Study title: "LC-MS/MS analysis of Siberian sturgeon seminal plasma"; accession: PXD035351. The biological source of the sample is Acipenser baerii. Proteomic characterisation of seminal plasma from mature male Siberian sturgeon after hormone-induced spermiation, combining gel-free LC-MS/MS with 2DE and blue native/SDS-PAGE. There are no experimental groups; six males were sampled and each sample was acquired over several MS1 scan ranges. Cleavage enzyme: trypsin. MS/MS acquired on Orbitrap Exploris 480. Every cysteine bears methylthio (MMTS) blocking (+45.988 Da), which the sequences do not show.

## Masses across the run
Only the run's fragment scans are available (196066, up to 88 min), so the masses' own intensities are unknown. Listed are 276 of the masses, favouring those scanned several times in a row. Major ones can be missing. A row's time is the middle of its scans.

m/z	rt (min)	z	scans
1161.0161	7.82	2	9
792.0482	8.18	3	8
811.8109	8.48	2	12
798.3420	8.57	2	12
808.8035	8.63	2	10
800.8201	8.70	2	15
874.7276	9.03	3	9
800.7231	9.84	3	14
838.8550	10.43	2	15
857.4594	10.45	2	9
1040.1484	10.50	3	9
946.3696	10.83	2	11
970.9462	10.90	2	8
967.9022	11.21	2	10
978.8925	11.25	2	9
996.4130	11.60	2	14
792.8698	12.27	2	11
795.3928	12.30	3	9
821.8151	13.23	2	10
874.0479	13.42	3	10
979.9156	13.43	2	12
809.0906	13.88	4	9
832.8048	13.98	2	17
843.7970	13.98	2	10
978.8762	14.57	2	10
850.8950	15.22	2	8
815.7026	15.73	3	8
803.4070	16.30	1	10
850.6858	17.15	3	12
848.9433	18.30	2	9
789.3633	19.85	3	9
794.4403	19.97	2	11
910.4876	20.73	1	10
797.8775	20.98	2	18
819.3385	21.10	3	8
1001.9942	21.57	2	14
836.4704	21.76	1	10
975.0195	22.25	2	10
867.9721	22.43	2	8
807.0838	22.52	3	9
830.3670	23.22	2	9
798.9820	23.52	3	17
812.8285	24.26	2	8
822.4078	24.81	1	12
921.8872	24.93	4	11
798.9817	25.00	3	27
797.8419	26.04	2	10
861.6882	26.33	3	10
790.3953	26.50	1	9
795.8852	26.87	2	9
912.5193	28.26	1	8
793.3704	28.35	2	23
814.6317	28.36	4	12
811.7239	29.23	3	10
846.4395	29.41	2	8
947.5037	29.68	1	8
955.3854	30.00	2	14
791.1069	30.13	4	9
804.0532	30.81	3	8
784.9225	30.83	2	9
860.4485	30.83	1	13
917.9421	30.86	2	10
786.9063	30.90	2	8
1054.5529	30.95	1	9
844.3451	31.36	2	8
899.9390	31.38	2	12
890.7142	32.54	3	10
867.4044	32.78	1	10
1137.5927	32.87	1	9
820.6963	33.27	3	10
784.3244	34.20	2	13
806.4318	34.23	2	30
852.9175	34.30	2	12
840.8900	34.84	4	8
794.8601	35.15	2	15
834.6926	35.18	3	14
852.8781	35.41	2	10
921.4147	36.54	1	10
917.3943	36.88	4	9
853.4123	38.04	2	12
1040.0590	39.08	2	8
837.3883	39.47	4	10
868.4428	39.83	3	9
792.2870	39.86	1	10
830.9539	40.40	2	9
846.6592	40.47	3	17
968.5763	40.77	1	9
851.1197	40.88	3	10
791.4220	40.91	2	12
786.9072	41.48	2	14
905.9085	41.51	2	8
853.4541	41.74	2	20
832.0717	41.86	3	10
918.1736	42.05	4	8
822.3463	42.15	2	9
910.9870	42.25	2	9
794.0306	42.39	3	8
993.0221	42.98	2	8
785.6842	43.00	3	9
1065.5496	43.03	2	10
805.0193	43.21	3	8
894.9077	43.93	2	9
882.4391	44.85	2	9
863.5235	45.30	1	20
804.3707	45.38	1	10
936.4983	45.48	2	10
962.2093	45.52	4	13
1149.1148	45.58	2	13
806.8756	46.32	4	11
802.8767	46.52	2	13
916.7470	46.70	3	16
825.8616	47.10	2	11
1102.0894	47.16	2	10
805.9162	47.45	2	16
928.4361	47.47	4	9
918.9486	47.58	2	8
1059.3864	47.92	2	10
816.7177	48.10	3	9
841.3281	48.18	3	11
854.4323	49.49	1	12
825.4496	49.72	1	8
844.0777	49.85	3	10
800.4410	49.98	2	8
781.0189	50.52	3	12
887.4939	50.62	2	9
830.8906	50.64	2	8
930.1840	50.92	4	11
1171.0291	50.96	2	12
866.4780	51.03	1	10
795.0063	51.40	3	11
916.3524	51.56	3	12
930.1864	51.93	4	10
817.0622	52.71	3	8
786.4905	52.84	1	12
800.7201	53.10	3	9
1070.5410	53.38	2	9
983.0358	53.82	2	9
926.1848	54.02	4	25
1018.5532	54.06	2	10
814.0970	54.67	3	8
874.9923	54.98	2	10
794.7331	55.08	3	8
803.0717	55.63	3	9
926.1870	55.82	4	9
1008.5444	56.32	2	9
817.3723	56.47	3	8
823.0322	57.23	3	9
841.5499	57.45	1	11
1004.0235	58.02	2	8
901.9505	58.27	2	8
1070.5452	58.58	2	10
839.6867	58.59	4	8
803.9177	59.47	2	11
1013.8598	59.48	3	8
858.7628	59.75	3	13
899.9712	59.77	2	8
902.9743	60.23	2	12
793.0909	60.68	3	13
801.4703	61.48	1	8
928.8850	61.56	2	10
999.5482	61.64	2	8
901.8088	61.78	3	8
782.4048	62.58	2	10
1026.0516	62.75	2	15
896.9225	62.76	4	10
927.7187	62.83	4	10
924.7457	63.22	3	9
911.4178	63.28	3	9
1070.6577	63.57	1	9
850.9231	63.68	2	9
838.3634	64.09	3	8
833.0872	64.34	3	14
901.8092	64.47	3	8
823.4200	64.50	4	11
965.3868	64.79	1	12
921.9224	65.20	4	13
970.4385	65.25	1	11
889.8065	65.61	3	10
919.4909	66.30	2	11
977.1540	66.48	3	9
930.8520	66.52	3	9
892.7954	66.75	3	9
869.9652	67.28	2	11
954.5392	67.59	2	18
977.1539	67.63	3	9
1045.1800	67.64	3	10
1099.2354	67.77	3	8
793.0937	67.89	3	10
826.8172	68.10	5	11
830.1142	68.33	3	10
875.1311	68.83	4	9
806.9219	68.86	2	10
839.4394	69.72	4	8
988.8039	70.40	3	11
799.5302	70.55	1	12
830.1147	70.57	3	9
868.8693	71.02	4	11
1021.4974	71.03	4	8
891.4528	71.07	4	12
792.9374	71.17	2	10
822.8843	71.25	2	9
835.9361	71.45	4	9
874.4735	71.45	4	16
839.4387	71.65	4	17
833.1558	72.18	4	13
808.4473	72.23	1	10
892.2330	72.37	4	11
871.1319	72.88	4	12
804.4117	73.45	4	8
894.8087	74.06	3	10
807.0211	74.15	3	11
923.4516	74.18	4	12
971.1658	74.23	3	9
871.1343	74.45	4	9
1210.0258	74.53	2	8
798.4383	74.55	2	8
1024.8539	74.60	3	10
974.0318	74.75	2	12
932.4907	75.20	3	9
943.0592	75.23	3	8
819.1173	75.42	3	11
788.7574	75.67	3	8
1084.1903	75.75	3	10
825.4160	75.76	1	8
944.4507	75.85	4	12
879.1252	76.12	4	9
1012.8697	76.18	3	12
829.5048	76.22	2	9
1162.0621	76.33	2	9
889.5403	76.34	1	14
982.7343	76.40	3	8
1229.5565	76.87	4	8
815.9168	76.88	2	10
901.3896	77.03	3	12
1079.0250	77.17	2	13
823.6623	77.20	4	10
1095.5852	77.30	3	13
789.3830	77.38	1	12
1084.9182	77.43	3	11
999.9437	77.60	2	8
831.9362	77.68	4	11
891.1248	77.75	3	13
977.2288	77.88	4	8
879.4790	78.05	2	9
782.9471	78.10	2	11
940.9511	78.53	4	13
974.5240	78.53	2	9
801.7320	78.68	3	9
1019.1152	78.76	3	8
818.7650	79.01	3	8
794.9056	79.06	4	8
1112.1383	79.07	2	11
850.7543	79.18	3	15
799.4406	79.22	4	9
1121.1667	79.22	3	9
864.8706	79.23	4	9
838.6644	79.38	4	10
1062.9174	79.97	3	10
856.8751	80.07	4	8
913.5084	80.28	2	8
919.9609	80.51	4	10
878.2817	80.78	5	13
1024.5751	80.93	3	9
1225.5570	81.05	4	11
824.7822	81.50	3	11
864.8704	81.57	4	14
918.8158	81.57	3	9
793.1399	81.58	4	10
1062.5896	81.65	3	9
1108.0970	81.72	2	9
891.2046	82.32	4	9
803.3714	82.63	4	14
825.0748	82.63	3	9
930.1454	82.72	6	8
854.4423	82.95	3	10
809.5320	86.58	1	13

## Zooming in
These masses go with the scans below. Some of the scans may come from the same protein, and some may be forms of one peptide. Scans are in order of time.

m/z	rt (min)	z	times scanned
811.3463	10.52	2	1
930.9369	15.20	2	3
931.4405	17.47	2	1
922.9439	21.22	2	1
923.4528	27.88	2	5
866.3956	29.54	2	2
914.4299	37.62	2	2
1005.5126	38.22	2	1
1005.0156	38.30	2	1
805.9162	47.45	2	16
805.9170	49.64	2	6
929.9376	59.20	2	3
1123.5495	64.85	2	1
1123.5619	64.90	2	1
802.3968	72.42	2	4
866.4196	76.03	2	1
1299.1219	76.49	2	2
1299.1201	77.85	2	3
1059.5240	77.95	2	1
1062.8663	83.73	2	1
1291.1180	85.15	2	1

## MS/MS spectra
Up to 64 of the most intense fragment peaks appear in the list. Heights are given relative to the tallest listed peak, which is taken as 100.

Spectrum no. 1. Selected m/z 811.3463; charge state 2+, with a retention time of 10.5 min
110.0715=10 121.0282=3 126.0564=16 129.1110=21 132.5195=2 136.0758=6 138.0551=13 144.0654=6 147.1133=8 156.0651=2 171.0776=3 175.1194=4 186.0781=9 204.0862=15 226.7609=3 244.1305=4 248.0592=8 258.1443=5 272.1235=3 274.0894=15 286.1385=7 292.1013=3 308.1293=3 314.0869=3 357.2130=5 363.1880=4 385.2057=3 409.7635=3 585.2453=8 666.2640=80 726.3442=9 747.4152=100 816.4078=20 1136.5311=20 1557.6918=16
Rank 1: unknown

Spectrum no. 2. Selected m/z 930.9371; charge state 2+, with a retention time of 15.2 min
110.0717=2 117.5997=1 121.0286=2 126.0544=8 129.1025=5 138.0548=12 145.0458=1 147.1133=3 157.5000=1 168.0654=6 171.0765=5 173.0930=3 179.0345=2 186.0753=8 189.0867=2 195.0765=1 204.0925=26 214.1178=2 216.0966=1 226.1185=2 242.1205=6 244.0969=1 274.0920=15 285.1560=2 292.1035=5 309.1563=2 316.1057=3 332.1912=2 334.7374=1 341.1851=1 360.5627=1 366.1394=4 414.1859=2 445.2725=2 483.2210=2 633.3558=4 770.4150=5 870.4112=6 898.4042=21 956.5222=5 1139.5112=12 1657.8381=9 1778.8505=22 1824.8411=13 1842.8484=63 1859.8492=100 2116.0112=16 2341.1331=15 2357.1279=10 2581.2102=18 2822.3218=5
Rank 1: QM(+15.99)DQTTQEIHSTLQGK, good, 90%
Source protein: Apolipoprotein Eb-like (apoeb, A0AAD8FRY3, Acipenser oxyrinchus)
Assigned peaks: 147.11 y1 | 332.19 y3 | 445.27 y4 | 633.36 y6 | 770.42 y7 | 129.10 y1-H2O | 110.07 Imm-H

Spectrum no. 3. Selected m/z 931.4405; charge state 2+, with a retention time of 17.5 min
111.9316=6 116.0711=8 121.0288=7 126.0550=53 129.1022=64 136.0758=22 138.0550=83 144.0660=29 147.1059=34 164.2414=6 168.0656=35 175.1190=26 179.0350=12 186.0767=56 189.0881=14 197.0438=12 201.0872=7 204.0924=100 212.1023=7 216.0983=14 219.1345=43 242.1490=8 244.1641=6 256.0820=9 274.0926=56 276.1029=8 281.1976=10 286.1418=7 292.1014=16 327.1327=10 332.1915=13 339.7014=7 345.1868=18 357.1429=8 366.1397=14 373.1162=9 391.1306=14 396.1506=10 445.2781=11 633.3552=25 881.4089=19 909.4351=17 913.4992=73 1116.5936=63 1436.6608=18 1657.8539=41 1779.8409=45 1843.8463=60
Rank 1: QM(+15.99)DQTTQEIHSTLQGK isolated at M+1, fair, 70% or anything else, speculative, 30%
Source protein: Apolipoprotein Eb-like (apoeb, A0AAD8FRY3, Acipenser oxyrinchus), if the peptide is right
Assigned peaks: 332.19 y3 | 445.28 y4 | 633.36 y6 | 276.10 b2 | 391.13 b3 | 129.10 y1-H2O | 212.10 b2-CH4SO | 327.13 b3-CH4SO | 373.12 b3-H2O

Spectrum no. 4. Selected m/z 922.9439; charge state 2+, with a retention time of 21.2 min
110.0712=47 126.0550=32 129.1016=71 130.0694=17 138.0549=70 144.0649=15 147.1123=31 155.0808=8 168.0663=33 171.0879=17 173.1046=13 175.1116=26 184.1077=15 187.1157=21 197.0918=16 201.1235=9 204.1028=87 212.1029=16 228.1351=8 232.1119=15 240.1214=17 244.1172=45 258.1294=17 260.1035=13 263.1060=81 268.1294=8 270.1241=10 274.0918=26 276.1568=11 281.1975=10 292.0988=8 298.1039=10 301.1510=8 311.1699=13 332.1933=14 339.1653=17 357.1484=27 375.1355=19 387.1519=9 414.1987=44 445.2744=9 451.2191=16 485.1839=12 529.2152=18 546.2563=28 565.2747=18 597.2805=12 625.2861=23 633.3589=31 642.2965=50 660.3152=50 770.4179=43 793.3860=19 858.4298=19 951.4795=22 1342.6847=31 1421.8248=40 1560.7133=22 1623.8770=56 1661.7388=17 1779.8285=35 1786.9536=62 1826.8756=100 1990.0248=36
Against scan 2, the neutral mass is about 15.99 Da lighter. Recurring here: that scan's y1, y3, y4, y6 and y7.
Rank 1: QMDQTTQEIHSTLQGK, firm, 99%
Source protein: Apolipoprotein Eb-like (apoeb, A0AAD8FRY3, Acipenser oxyrinchus)
Assigned peaks: 147.11 y1 | 332.19 y3 | 445.27 y4 | 633.36 y6 | 770.42 y7 | 1342.68 y12 | 793.39 y14++ | 260.10 b2 | 375.14 b3 | 129.10 y1-H2O | 485.18 b4-H2O | 232.11 a2 | 110.07 Imm-H

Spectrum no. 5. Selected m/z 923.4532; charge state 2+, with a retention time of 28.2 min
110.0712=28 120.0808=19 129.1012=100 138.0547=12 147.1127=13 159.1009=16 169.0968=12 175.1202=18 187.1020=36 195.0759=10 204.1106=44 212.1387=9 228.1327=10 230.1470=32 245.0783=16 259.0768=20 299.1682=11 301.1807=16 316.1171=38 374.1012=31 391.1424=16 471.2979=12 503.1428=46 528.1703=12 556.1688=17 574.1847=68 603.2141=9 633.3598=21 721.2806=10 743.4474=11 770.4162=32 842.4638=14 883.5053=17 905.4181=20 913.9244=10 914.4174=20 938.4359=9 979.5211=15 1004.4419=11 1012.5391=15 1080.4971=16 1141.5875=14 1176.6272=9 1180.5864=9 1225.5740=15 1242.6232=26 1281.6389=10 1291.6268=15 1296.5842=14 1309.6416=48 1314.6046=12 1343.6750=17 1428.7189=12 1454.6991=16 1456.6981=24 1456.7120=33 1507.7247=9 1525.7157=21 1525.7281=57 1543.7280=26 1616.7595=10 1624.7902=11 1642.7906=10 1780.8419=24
Compared with scan 4, this peptide measures about 1.02 Da heavier. The peaks in common include that scan's y1, y6 and y7. Shifted by that mass: scan 4's y12 to 1343.68.
Rank 1: QMDQTTQ(+0.98)EIHSTLQGK, fair, 65% or anything else, speculative, 35%
Source protein: Apolipoprotein Eb-like (apoeb, A0AAD8FRY3, Acipenser oxyrinchus), if the peptide is right
Assigned peaks: 147.11 y1 | 633.36 y6 | 770.42 y7 | 883.51 y8 | 1012.54 y9 | 1141.59 y10 | 1242.62 y11 | 1343.68 y12 | 129.10 y1-H2O | 1454.70 y13-NH3 | 914.42 precursor-H2O++ | 110.07 Imm-H

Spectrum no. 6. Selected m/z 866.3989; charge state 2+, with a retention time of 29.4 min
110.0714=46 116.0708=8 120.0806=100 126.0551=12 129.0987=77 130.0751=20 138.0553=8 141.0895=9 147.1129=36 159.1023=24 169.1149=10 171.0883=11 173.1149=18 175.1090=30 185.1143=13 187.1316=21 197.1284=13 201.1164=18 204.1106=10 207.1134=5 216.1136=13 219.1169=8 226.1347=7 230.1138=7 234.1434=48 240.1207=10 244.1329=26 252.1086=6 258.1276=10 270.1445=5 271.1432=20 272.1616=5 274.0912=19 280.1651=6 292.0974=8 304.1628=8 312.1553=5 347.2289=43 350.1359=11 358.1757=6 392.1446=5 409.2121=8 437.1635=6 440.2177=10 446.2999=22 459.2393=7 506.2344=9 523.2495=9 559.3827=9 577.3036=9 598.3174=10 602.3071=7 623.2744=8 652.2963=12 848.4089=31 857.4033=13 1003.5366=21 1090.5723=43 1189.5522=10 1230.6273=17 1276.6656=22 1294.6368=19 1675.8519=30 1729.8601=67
Rank 1: SDFSGM(+15.99)SSNNELVLSK isolated at M+1, firm, 99%
Source protein: Serpin B6 (SERPINB6, A0AAD8GDI6, Acipenser oxyrinchus)
Assigned peaks: 147.11 y1 | 234.14 y2 | 347.23 y3 | 446.30 y4 | 559.38 y5 | 1003.54 y9 | 1090.57 y10 | 1294.64 y12 | 350.14 b3 | 437.16 b4 | 1230.63 y12-CH4SO | 292.10 internal SGM(+15.99) | 120.08 Imm-F

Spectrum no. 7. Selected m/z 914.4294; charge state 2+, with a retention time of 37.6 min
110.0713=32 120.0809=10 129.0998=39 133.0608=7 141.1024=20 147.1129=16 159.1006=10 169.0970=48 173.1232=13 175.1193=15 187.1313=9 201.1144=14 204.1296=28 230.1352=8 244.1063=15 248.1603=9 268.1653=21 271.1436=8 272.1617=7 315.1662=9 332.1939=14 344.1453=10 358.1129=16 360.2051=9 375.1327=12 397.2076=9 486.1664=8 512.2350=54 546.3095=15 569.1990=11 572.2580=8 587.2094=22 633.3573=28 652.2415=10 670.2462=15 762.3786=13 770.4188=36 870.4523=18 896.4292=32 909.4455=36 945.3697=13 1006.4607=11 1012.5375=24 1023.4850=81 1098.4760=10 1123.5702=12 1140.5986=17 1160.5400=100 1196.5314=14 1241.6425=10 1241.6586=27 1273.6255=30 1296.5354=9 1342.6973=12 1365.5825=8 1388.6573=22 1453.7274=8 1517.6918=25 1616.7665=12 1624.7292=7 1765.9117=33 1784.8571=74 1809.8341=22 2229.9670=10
Against scan 4, the neutral mass is about 17.03 Da lighter. Shared peaks include scan 4's y1, y3, y6, y7 and y12. Moved by the same mass: that scan's b3 to 358.11.
Rank 1: (-17.03)-QMDQTTQEIHSTLQGK, firm, 99%
Source protein: Apolipoprotein Eb-like (apoeb, A0AAD8FRY3, Acipenser oxyrinchus)
Assigned peaks: 147.11 y1 | 332.19 y3 | 633.36 y6 | 770.42 y7 | 1012.54 y9 | 1140.60 y10 | 1241.64 y11 | 1342.70 y12 | 358.11 b3 | 486.17 b4 | 587.21 b5 | 945.37 b8 | 1624.73 b14 | 315.17 y3-NH3 | 1123.57 y10-NH3 | 1453.73 y13-NH3 | 569.20 b5-H2O | 670.25 b6-H2O | 1365.58 b12-H2O | 375.13 internal MDQ | 110.07 Imm-H

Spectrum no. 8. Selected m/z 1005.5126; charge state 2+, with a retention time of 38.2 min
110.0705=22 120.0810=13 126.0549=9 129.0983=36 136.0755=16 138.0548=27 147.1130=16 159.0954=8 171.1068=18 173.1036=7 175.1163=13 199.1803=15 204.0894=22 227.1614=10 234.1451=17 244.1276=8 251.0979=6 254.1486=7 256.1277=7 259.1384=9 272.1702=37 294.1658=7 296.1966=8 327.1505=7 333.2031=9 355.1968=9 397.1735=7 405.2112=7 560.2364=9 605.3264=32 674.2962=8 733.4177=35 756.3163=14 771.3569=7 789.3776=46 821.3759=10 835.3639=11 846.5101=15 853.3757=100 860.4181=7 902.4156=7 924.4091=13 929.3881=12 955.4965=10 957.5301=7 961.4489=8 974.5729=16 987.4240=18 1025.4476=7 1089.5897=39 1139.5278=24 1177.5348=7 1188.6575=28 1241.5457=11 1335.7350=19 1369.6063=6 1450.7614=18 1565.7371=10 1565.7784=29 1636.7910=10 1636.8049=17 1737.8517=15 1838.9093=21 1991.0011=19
Rank 1: VATTADDFVDQIKGSQVSK isolated at M+1, firm, 99%
Source protein: Apolipoprotein Eb-like (apoeb, A0AAD8FRY3, Acipenser oxyrinchus)
Assigned peaks: 147.11 y1 | 234.15 y2 | 605.33 y6 | 733.42 y7 | 846.51 y8 | 974.57 y9 | 1089.59 y10 | 1188.66 y11 | 1335.74 y12 | 1450.76 y13 | 1565.78 y14 | 1636.80 y15 | 1737.85 y16 | 1838.91 y17 | 955.50 y18++ | 674.30 b7 | 821.38 b8 | 957.53 y9-NH3 | 860.42 y16-H2O++ | 254.15 b3-H2O | 355.20 b4-H2O | 902.42 b9-H2O | 120.08 Imm-F

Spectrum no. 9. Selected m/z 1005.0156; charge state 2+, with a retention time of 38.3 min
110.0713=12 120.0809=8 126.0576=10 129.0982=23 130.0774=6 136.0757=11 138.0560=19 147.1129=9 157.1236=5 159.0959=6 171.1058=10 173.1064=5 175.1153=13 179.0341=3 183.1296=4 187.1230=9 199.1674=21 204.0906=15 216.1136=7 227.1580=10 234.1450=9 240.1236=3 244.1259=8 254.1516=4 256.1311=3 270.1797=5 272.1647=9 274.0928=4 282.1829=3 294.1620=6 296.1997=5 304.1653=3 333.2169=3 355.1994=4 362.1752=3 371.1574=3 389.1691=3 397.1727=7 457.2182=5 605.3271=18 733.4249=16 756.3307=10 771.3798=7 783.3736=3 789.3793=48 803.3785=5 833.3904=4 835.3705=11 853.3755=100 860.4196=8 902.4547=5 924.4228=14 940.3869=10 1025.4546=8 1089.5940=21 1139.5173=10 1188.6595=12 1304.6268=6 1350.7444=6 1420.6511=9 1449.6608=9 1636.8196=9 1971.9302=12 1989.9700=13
Rank 1: VATTADDFVDQIKGSQVSK, firm, 99%
Source protein: Apolipoprotein Eb-like (apoeb, A0AAD8FRY3, Acipenser oxyrinchus)
Assigned peaks: 147.11 y1 | 234.15 y2 | 333.22 y3 | 605.33 y6 | 733.42 y7 | 1089.59 y10 | 1188.66 y11 | 1636.82 y15 | 272.16 b3 | 254.15 b3-H2O | 355.20 b4-H2O | 120.08 Imm-F

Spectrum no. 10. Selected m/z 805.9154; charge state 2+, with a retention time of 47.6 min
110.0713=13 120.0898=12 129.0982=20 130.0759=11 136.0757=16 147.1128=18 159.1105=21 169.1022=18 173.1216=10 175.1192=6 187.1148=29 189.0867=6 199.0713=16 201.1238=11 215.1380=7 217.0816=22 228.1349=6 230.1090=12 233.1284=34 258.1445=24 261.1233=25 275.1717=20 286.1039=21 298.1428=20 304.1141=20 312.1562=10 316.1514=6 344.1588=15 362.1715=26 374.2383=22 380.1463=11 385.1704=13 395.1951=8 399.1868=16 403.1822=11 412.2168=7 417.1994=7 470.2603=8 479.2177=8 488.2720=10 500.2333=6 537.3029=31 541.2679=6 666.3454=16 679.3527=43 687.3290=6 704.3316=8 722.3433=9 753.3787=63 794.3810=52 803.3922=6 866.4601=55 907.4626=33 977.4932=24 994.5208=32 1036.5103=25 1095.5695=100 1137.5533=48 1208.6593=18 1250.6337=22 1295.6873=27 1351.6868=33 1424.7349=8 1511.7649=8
Rank 1: VSESLTQLSEYVQK, fair, 75% or anything else, speculative, 25%
Assigned peaks: 147.11 y1 | 275.17 y2 | 374.24 y3 | 537.30 y4 | 666.35 y5 | 753.38 y6 | 866.46 y7 | 994.52 y8 | 1095.57 y9 | 1208.66 y10 | 1295.69 y11 | 1424.73 y12 | 1511.76 y13 | 316.15 b3 | 403.18 b4 | 258.14 y2-NH3 | 977.49 y8-NH3 | 298.14 b3-H2O | 385.17 b4-H2O | 159.11 a2 | 189.09 internal SE-CO | 199.07 internal SE-H2O | 201.12 internal SL | 215.14 internal LT | 217.08 internal SE | 228.13 internal VQ | 286.10 internal SES-H2O | 304.11 internal SES | 380.15 internal SEY | 417.20 internal SESL | 479.22 internal SEYV | 136.08 Imm-Y

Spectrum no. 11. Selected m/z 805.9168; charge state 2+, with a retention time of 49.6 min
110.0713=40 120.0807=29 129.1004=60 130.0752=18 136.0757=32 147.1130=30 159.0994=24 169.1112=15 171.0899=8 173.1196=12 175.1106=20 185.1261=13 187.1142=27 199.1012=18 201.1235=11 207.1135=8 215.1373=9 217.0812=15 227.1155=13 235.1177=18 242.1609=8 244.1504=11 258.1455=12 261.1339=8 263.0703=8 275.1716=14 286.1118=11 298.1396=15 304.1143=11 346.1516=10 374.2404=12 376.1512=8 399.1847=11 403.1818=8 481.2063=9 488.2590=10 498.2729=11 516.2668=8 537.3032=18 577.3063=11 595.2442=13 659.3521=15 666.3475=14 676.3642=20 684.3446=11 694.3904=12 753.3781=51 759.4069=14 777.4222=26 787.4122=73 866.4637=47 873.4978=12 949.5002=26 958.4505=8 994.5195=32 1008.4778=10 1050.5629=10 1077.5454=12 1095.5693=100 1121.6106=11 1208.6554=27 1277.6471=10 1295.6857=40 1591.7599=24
Rank 1: VSESLTQLSEYVQK, fair, 75% or anything else, speculative, 25%
Assigned peaks: 147.11 y1 | 275.17 y2 | 374.24 y3 | 537.30 y4 | 666.35 y5 | 753.38 y6 | 866.46 y7 | 994.52 y8 | 1095.57 y9 | 1208.66 y10 | 1295.69 y11 | 403.18 b4 | 516.27 b5 | 258.15 y2-NH3 | 298.14 b3-H2O | 304.11 internal SES | 136.08 Imm-Y

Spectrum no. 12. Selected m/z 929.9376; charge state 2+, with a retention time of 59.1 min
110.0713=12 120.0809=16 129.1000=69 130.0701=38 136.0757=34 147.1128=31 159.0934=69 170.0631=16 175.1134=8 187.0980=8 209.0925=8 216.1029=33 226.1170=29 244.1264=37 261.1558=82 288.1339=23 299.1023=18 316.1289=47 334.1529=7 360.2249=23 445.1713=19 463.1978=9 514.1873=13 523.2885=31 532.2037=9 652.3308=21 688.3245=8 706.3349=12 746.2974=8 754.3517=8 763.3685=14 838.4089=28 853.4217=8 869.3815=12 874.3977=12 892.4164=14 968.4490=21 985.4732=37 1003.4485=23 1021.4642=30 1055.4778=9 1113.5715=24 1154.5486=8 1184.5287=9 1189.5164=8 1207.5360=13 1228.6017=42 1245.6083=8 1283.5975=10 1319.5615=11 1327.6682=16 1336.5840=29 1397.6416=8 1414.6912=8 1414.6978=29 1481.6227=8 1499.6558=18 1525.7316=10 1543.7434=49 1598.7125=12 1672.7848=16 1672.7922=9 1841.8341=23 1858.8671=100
Rank 1: WEESVDKFWEYVNK, firm, 99%
Source protein: Apolipoprotein Eb-like (apoeb, A0AAD8FRY3, Acipenser oxyrinchus)
Assigned peaks: 147.11 y1 | 261.16 y2 | 360.22 y3 | 523.29 y4 | 652.33 y5 | 838.41 y6 | 985.47 y7 | 1113.57 y8 | 1228.60 y9 | 1327.67 y10 | 1414.70 y11 | 1543.74 y12 | 1672.78 y13 | 316.13 b2 | 445.17 b3 | 532.20 b4 | 746.30 b6 | 874.40 b7 | 1021.46 b8 | 1207.54 b9 | 1336.58 b10 | 1499.66 b11 | 1598.71 b12 | 244.13 y2-NH3 | 968.45 y7-NH3 | 1525.73 y12-H2O | 763.37 y12-H2O++ | 514.19 b4-H2O | 1003.45 b8-H2O | 1319.56 b10-NH3 | 288.13 a2 | 1858.87 precursor | 334.15 internal FW | 463.20 internal FWE | 120.08 Imm-F | 136.08 Imm-Y | 159.09 Imm-W

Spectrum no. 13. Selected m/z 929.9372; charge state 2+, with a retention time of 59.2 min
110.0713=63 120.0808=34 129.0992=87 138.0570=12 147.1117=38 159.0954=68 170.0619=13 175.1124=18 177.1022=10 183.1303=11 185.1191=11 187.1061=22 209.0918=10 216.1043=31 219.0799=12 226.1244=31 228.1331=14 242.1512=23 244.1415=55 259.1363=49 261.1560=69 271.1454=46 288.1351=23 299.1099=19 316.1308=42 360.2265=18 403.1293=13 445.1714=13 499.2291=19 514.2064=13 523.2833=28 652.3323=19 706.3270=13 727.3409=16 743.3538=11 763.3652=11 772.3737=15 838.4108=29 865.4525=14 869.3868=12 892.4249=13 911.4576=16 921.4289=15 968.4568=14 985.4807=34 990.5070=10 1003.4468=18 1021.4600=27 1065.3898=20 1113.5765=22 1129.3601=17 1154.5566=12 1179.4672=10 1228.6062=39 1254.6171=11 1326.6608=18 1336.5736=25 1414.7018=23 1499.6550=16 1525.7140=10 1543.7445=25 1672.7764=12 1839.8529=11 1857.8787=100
The same precursor as scan 12 and at about the same time. Recurring here: scan 12's y5, y6, y7, y8, y9, y11, y12 and y13.
Rank 1: WEESVDKFWEYVNK, firm, 99%
Source protein: Apolipoprotein Eb-like (apoeb, A0AAD8FRY3, Acipenser oxyrinchus)
Assigned peaks: 147.11 y1 | 261.16 y2 | 360.23 y3 | 523.28 y4 | 652.33 y5 | 838.41 y6 | 985.48 y7 | 1113.58 y8 | 1228.61 y9 | 1414.70 y11 | 1543.74 y12 | 772.37 y12++ | 1672.78 y13 | 316.13 b2 | 445.17 b3 | 1021.46 b8 | 1336.57 b10 | 1499.66 b11 | 968.46 y7-NH3 | 1525.71 y12-H2O | 763.37 y12-H2O++ | 1003.45 b8-H2O | 288.14 a2 | 921.43 precursor-NH3++ | 120.08 Imm-F

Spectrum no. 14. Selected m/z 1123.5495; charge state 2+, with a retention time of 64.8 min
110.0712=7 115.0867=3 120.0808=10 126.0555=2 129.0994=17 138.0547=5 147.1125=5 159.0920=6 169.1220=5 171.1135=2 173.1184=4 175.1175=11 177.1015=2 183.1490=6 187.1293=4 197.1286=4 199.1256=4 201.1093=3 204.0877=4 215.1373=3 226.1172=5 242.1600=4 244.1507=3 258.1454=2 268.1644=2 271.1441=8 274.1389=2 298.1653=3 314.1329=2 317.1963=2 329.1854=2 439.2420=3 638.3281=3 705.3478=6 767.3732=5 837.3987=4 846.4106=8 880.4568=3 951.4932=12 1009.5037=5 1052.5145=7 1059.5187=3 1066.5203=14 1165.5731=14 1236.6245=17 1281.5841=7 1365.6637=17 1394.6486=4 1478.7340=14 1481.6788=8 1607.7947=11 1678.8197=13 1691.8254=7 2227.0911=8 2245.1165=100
Rank 1: KFYQAELEAVDFVTASEAAR isolated at M+1, good, 90%
Source protein: Serpin B6 (SERPINB6, A0AAD8GDI6, Acipenser oxyrinchus)
Assigned peaks: 175.12 y1 | 317.20 y3 | 705.35 y7 | 951.49 y9 | 1066.52 y10 | 1165.57 y11 | 1236.62 y12 | 1365.66 y13 | 1478.73 y14 | 1607.79 y15 | 1678.82 y16 | 439.24 b3 | 638.33 b5 | 767.37 b6 | 880.46 b7 | 1009.50 b8 | 2245.12 precursor | 120.08 Imm-F

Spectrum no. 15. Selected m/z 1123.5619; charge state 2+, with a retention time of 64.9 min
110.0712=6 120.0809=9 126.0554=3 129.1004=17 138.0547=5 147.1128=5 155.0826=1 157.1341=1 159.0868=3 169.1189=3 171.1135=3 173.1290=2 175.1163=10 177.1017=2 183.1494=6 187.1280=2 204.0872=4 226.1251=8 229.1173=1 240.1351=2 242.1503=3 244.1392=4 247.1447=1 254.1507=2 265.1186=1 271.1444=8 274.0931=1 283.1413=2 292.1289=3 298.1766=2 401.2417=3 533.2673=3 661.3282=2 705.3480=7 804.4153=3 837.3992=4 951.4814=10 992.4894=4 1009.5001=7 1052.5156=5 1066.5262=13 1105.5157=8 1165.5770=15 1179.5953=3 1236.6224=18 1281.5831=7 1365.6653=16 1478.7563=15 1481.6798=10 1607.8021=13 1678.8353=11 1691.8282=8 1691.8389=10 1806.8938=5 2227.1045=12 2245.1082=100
Rank 1: KFYQAELEAVDFVTASEAAR isolated at M+1, firm, 99%
Source protein: Serpin B6 (SERPINB6, A0AAD8GDI6, Acipenser oxyrinchus)
Assigned peaks: 175.12 y1 | 533.27 y5 | 705.35 y7 | 804.42 y8 | 951.48 y9 | 1066.53 y10 | 1165.58 y11 | 1236.62 y12 | 1365.67 y13 | 1478.76 y14 | 1607.80 y15 | 1678.84 y16 | 1806.89 y17 | 1009.50 b8 | 1179.60 b10 | 992.49 b8-NH3 | 2245.11 precursor | 120.08 Imm-F

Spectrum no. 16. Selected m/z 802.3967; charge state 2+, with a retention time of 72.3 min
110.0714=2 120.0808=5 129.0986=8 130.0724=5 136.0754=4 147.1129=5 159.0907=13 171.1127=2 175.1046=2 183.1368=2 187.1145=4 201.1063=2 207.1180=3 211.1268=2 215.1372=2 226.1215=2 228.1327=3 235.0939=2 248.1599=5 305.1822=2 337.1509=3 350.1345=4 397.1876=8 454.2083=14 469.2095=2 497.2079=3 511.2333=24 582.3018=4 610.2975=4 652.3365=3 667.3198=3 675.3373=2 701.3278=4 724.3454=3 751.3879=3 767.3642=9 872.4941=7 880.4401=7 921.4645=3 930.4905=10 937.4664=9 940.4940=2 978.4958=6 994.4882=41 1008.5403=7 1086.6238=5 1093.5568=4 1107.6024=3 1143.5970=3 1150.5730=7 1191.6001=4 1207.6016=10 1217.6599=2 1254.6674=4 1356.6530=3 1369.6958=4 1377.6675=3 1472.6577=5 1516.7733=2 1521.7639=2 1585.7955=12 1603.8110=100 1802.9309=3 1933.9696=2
Rank 1: SFDFVKEFIQDTK, good, 90%
Source protein: Serpin B6 (SERPINB6, A0AAD8GDI6, Acipenser oxyrinchus)
Assigned peaks: 147.11 y1 | 248.16 y2 | 751.39 y6 | 880.44 y7 | 1008.54 y8 | 1107.60 y9 | 1254.67 y10 | 1369.70 y11 | 1516.77 y12 | 350.13 b3 | 497.21 b4 | 1356.65 b11 | 469.21 a4 | 120.08 Imm-F

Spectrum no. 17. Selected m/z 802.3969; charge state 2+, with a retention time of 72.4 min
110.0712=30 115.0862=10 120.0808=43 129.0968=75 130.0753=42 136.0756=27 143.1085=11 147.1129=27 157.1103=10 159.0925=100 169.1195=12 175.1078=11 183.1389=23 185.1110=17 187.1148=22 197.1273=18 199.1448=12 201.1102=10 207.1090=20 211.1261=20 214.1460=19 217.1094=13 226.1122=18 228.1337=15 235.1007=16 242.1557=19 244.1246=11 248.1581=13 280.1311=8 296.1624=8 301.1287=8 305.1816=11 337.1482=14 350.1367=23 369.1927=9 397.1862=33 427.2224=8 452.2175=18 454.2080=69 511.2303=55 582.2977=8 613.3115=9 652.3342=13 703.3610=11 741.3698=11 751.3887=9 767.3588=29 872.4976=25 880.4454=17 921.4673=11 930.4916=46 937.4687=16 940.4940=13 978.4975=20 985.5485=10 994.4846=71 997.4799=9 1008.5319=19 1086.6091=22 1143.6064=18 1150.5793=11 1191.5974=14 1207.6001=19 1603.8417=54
Same precursor as scan 16 and at about the same time. The peaks in common include scan 16's b3, y1, y2, y6, y7 and y8.
Rank 1: SFDFVKEFIQDTK, good, 90%
Source protein: Serpin B6 (SERPINB6, A0AAD8GDI6, Acipenser oxyrinchus)
Assigned peaks: 147.11 y1 | 248.16 y2 | 751.39 y6 | 880.45 y7 | 1008.53 y8 | 350.14 b3 | 207.11 a2 | 120.08 Imm-F

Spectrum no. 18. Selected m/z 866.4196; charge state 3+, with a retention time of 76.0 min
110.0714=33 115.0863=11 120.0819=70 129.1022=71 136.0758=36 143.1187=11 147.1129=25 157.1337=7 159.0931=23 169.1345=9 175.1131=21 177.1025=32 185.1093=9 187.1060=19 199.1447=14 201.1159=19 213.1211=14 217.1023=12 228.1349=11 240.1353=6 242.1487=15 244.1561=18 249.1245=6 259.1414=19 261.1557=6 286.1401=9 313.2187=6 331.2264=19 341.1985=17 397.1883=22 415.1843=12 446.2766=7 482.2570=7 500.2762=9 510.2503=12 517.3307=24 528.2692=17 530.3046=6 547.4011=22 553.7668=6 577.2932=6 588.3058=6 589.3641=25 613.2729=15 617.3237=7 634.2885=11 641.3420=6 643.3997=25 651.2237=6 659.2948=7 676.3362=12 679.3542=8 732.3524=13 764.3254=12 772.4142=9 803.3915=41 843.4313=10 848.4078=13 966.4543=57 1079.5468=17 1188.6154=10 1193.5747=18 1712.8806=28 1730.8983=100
Rank 1: ELDGLITDTM(+15.99)GELNIYADDLQNK, firm, 99%
Source protein: Apolipoprotein Eb-like (apoeb, A0AAD8FRY3, Acipenser oxyrinchus)
Assigned peaks: 147.11 y1 | 261.16 y2 | 617.32 y5 | 732.35 y6 | 803.39 y7 | 966.45 y8 | 1079.55 y9 | 1193.57 y10 | 415.18 b4 | 528.27 b5 | 641.34 b6 | 129.10 y1-H2O | 510.25 b5-H2O | 286.14 internal LDG | 136.08 Imm-Y

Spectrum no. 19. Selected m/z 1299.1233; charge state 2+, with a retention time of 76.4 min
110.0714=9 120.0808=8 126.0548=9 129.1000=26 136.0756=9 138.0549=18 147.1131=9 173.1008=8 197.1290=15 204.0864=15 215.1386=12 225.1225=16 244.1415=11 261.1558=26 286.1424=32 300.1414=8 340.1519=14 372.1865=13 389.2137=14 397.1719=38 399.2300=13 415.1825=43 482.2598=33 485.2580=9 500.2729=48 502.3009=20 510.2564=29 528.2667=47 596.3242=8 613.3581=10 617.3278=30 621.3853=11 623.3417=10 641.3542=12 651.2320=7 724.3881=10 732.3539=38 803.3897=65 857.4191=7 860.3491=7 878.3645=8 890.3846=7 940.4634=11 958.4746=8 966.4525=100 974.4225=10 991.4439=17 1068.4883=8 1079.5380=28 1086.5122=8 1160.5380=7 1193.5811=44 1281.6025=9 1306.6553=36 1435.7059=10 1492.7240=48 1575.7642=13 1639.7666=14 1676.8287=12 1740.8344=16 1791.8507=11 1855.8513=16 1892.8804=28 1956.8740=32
Same neutral mass as scan 18, in a different charge state and at about the same time. Shared peaks include scan 18's y1, y2, y5, y6, y7, y8, y9 and y10.
Rank 1: ELDGLITDTM(+15.99)GELNIYADDLQNK, firm, 99%
Source protein: Apolipoprotein Eb-like (apoeb, A0AAD8FRY3, Acipenser oxyrinchus)
Assigned peaks: 147.11 y1 | 261.16 y2 | 389.21 y3 | 502.30 y4 | 617.33 y5 | 732.35 y6 | 803.39 y7 | 966.45 y8 | 1079.54 y9 | 1193.58 y10 | 1306.66 y11 | 1435.71 y12 | 1492.72 y13 | 1639.77 y14 | 1855.85 y16 | 1956.87 y17 | 415.18 b4 | 528.27 b5 | 641.35 b6 | 857.42 b8 | 958.47 b9 | 372.19 y3-NH3 | 1575.76 y14-CH4SO | 1791.85 y16-CH4SO | 1892.88 y17-CH4SO | 225.12 b2-H2O | 340.15 b3-H2O | 397.17 b4-H2O | 510.26 b5-H2O | 623.34 b6-H2O | 724.39 b7-H2O | 940.46 b9-H2O | 215.14 a2 | 500.27 a5 | 613.36 a6 | 286.14 internal LDG | 136.08 Imm-Y

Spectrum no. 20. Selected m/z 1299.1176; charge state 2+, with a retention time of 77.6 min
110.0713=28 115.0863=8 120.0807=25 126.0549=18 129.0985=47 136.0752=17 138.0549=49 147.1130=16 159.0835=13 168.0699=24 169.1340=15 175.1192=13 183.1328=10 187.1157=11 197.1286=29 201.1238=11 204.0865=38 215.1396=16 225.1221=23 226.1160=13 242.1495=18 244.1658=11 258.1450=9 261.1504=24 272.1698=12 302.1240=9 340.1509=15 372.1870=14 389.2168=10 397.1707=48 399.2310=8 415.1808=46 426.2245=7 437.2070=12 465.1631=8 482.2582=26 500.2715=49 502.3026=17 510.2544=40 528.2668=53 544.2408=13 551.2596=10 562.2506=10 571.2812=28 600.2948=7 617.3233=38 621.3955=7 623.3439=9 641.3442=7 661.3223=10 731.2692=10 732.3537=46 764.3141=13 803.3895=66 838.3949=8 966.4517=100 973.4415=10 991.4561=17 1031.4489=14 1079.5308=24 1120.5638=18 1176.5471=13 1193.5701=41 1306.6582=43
The same precursor as scan 19. Recurring here: that scan's y4, y5, y6, y7, y8, y9, y10 and y11.
Rank 1: ELDGLITDTM(+15.99)GELNIYADDLQNK, firm, 99%
Source protein: Apolipoprotein Eb-like (apoeb, A0AAD8FRY3, Acipenser oxyrinchus)
Assigned peaks: 147.11 y1 | 389.22 y3 | 502.30 y4 | 617.32 y5 | 732.35 y6 | 803.39 y7 | 966.45 y8 | 1079.53 y9 | 1193.57 y10 | 1306.66 y11 | 415.18 b4 | 528.27 b5 | 641.34 b6 | 372.19 y3-NH3 | 600.29 y5-NH3 | 1176.55 y10-NH3 | 225.12 b2-H2O | 340.15 b3-H2O | 397.17 b4-H2O | 510.25 b5-H2O | 623.34 b6-H2O | 215.14 a2 | 500.27 a5 | 242.15 internal LQ | 465.16 internal TDTM(+15.99) | 136.08 Imm-Y

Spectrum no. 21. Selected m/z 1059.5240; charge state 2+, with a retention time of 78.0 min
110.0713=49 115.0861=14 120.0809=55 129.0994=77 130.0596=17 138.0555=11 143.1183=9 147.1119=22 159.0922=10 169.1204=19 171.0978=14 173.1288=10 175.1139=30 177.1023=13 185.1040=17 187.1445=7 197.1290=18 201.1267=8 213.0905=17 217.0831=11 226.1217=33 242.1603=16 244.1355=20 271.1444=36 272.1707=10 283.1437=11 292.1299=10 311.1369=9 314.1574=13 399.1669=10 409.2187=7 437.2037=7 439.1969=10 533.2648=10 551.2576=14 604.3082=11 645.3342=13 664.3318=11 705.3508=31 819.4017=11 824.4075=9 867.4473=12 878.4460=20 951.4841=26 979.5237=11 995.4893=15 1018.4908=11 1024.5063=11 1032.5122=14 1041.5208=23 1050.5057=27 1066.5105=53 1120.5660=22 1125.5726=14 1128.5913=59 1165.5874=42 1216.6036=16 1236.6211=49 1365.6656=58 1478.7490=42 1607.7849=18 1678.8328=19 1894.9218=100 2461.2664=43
Rank 1: FYQAELEAVDFVTASEAAR isolated at M+1, firm, 99%
Source protein: Serpin B6 (SERPINB6, A0AAD8GDI6, Acipenser oxyrinchus)
Assigned peaks: 533.26 y5 | 604.31 y6 | 705.35 y7 | 951.48 y9 | 1066.51 y10 | 1165.59 y11 | 1236.62 y12 | 1365.67 y13 | 1478.75 y14 | 1607.78 y15 | 1678.83 y16 | 311.14 b2 | 439.20 b3 | 283.14 a2 | 1050.51 precursor-NH3++ | 120.08 Imm-F

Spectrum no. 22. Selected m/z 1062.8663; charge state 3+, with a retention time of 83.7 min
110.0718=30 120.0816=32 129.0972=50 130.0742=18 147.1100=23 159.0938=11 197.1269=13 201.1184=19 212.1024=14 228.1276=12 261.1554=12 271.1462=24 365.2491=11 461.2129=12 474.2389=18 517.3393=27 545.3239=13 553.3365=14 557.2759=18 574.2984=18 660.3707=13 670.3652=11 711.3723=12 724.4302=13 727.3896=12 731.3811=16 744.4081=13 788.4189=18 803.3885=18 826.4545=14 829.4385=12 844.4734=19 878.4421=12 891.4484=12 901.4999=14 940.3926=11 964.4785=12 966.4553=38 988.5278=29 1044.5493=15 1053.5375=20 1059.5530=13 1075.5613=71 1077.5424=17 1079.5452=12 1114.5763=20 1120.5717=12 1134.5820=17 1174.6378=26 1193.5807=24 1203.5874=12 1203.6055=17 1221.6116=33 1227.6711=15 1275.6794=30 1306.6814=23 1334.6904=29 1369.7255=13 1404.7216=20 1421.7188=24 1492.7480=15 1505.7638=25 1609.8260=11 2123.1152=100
Rank 1: GSQVSKELDGLITDTM(+15.99)GELNIYADDLQNK isolated at M+3, good, 90%
Source protein: Apolipoprotein Eb-like (apoeb, A0AAD8FRY3, Acipenser oxyrinchus)
Assigned peaks: 147.11 y1 | 261.16 y2 | 803.39 y7 | 966.46 y8 | 1079.55 y9 | 1193.58 y10 | 1306.68 y11 | 1492.75 y13 | 829.44 b8 | 1114.58 b11 | 1227.67 b12

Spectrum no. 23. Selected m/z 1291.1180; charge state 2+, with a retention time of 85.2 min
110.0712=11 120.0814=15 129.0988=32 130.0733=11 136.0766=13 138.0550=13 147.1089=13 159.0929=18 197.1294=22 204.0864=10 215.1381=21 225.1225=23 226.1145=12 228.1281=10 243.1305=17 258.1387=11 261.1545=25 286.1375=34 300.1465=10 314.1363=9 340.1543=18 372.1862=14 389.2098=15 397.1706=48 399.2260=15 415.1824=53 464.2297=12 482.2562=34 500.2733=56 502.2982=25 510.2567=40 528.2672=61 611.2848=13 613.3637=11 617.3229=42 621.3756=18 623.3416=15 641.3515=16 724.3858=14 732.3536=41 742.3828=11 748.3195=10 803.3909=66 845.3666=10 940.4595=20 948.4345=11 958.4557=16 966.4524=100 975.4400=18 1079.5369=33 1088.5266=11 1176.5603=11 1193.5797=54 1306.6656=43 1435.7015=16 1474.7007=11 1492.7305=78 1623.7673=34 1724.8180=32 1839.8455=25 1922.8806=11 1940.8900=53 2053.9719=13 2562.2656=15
Against scan 20, this peptide measures about 16.00 Da lighter. Recurring here: that scan's y4, y5, y6, y7, y8, y9, y10 and y11.
Rank 1: ELDGLITDTMGELNIYADDLQNK, firm, 99%
Source protein: Apolipoprotein Eb-like (apoeb, A0AAD8FRY3, Acipenser oxyrinchus)
Assigned peaks: 261.15 y2 | 389.21 y3 | 502.30 y4 | 617.32 y5 | 732.35 y6 | 803.39 y7 | 966.45 y8 | 1079.54 y9 | 1193.58 y10 | 1306.67 y11 | 1435.70 y12 | 1492.73 y13 | 1623.77 y14 | 1724.82 y15 | 1839.85 y16 | 1940.89 y17 | 2053.97 y18 | 243.13 b2 | 415.18 b4 | 528.27 b5 | 641.35 b6 | 372.19 y3-NH3 | 948.43 y8-H2O | 1176.56 y10-NH3 | 1922.88 y17-H2O | 225.12 b2-H2O | 340.15 b3-H2O | 397.17 b4-H2O | 510.26 b5-H2O | 623.34 b6-H2O | 724.39 b7-H2O | 940.46 b9-H2O | 215.14 a2 | 500.27 a5 | 286.14 internal LDG | 399.23 internal LDGL | 136.08 Imm-Y

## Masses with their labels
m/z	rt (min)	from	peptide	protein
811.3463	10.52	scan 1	no label	-
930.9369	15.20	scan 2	QM(+15.99)DQTTQEIHSTLQGK	apoeb
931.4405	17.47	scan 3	QM(+15.99)DQTTQEIHSTLQGK isolated at M+1 (uncertain)	apoeb, if the peptide is right
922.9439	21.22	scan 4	QMDQTTQEIHSTLQGK	apoeb
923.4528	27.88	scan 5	QMDQTTQ(+0.98)EIHSTLQGK (uncertain)	apoeb, if the peptide is right
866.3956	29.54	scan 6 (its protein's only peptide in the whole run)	SDFSGM(+15.99)SSNNELVLSK isolated at M+1	SERPINB6 (rests on one peptide)
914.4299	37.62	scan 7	(-17.03)-QMDQTTQEIHSTLQGK	apoeb
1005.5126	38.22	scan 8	VATTADDFVDQIKGSQVSK isolated at M+1	apoeb
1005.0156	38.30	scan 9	VATTADDFVDQIKGSQVSK	apoeb
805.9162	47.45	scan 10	VSESLTQLSEYVQK (uncertain)	-
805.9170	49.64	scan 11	VSESLTQLSEYVQK (uncertain)	-
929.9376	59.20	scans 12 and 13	WEESVDKFWEYVNK	apoeb
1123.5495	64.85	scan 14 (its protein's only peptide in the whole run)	KFYQAELEAVDFVTASEAAR isolated at M+1	SERPINB6 (rests on one peptide)
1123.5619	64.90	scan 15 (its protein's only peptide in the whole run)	KFYQAELEAVDFVTASEAAR isolated at M+1	SERPINB6 (rests on one peptide)
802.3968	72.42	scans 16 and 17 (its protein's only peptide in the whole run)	SFDFVKEFIQDTK	SERPINB6 (rests on one peptide)
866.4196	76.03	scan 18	ELDGLITDTM(+15.99)GELNIYADDLQNK	apoeb
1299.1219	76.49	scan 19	ELDGLITDTM(+15.99)GELNIYADDLQNK	apoeb
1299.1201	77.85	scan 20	ELDGLITDTM(+15.99)GELNIYADDLQNK	apoeb
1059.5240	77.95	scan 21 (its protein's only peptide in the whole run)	FYQAELEAVDFVTASEAAR isolated at M+1	SERPINB6 (rests on one peptide)
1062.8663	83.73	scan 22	GSQVSKELDGLITDTM(+15.99)GELNIYADDLQNK isolated at M+3	apoeb
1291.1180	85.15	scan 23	ELDGLITDTMGELNIYADDLQNK	apoeb

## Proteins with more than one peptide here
- Scans 2, 4, 7, 8, 9, 12, 13, 18, 19, 20, 22 and 23: 5 peptides of Apolipoprotein Eb-like (apoeb, A0AAD8FRY3, Acipenser oxyrinchus). These scans cover residues 28-83 and 225-240 of its 272 residues. Scans 3 and 5 may belong here too.
- Scans 6, 14, 15, 16, 17 and 21: 4 peptides of Serpin B6 (SERPINB6, A0AAD8GDI6, Acipenser oxyrinchus). These scans cover residues 98-130 and 303-318 of its 380 residues.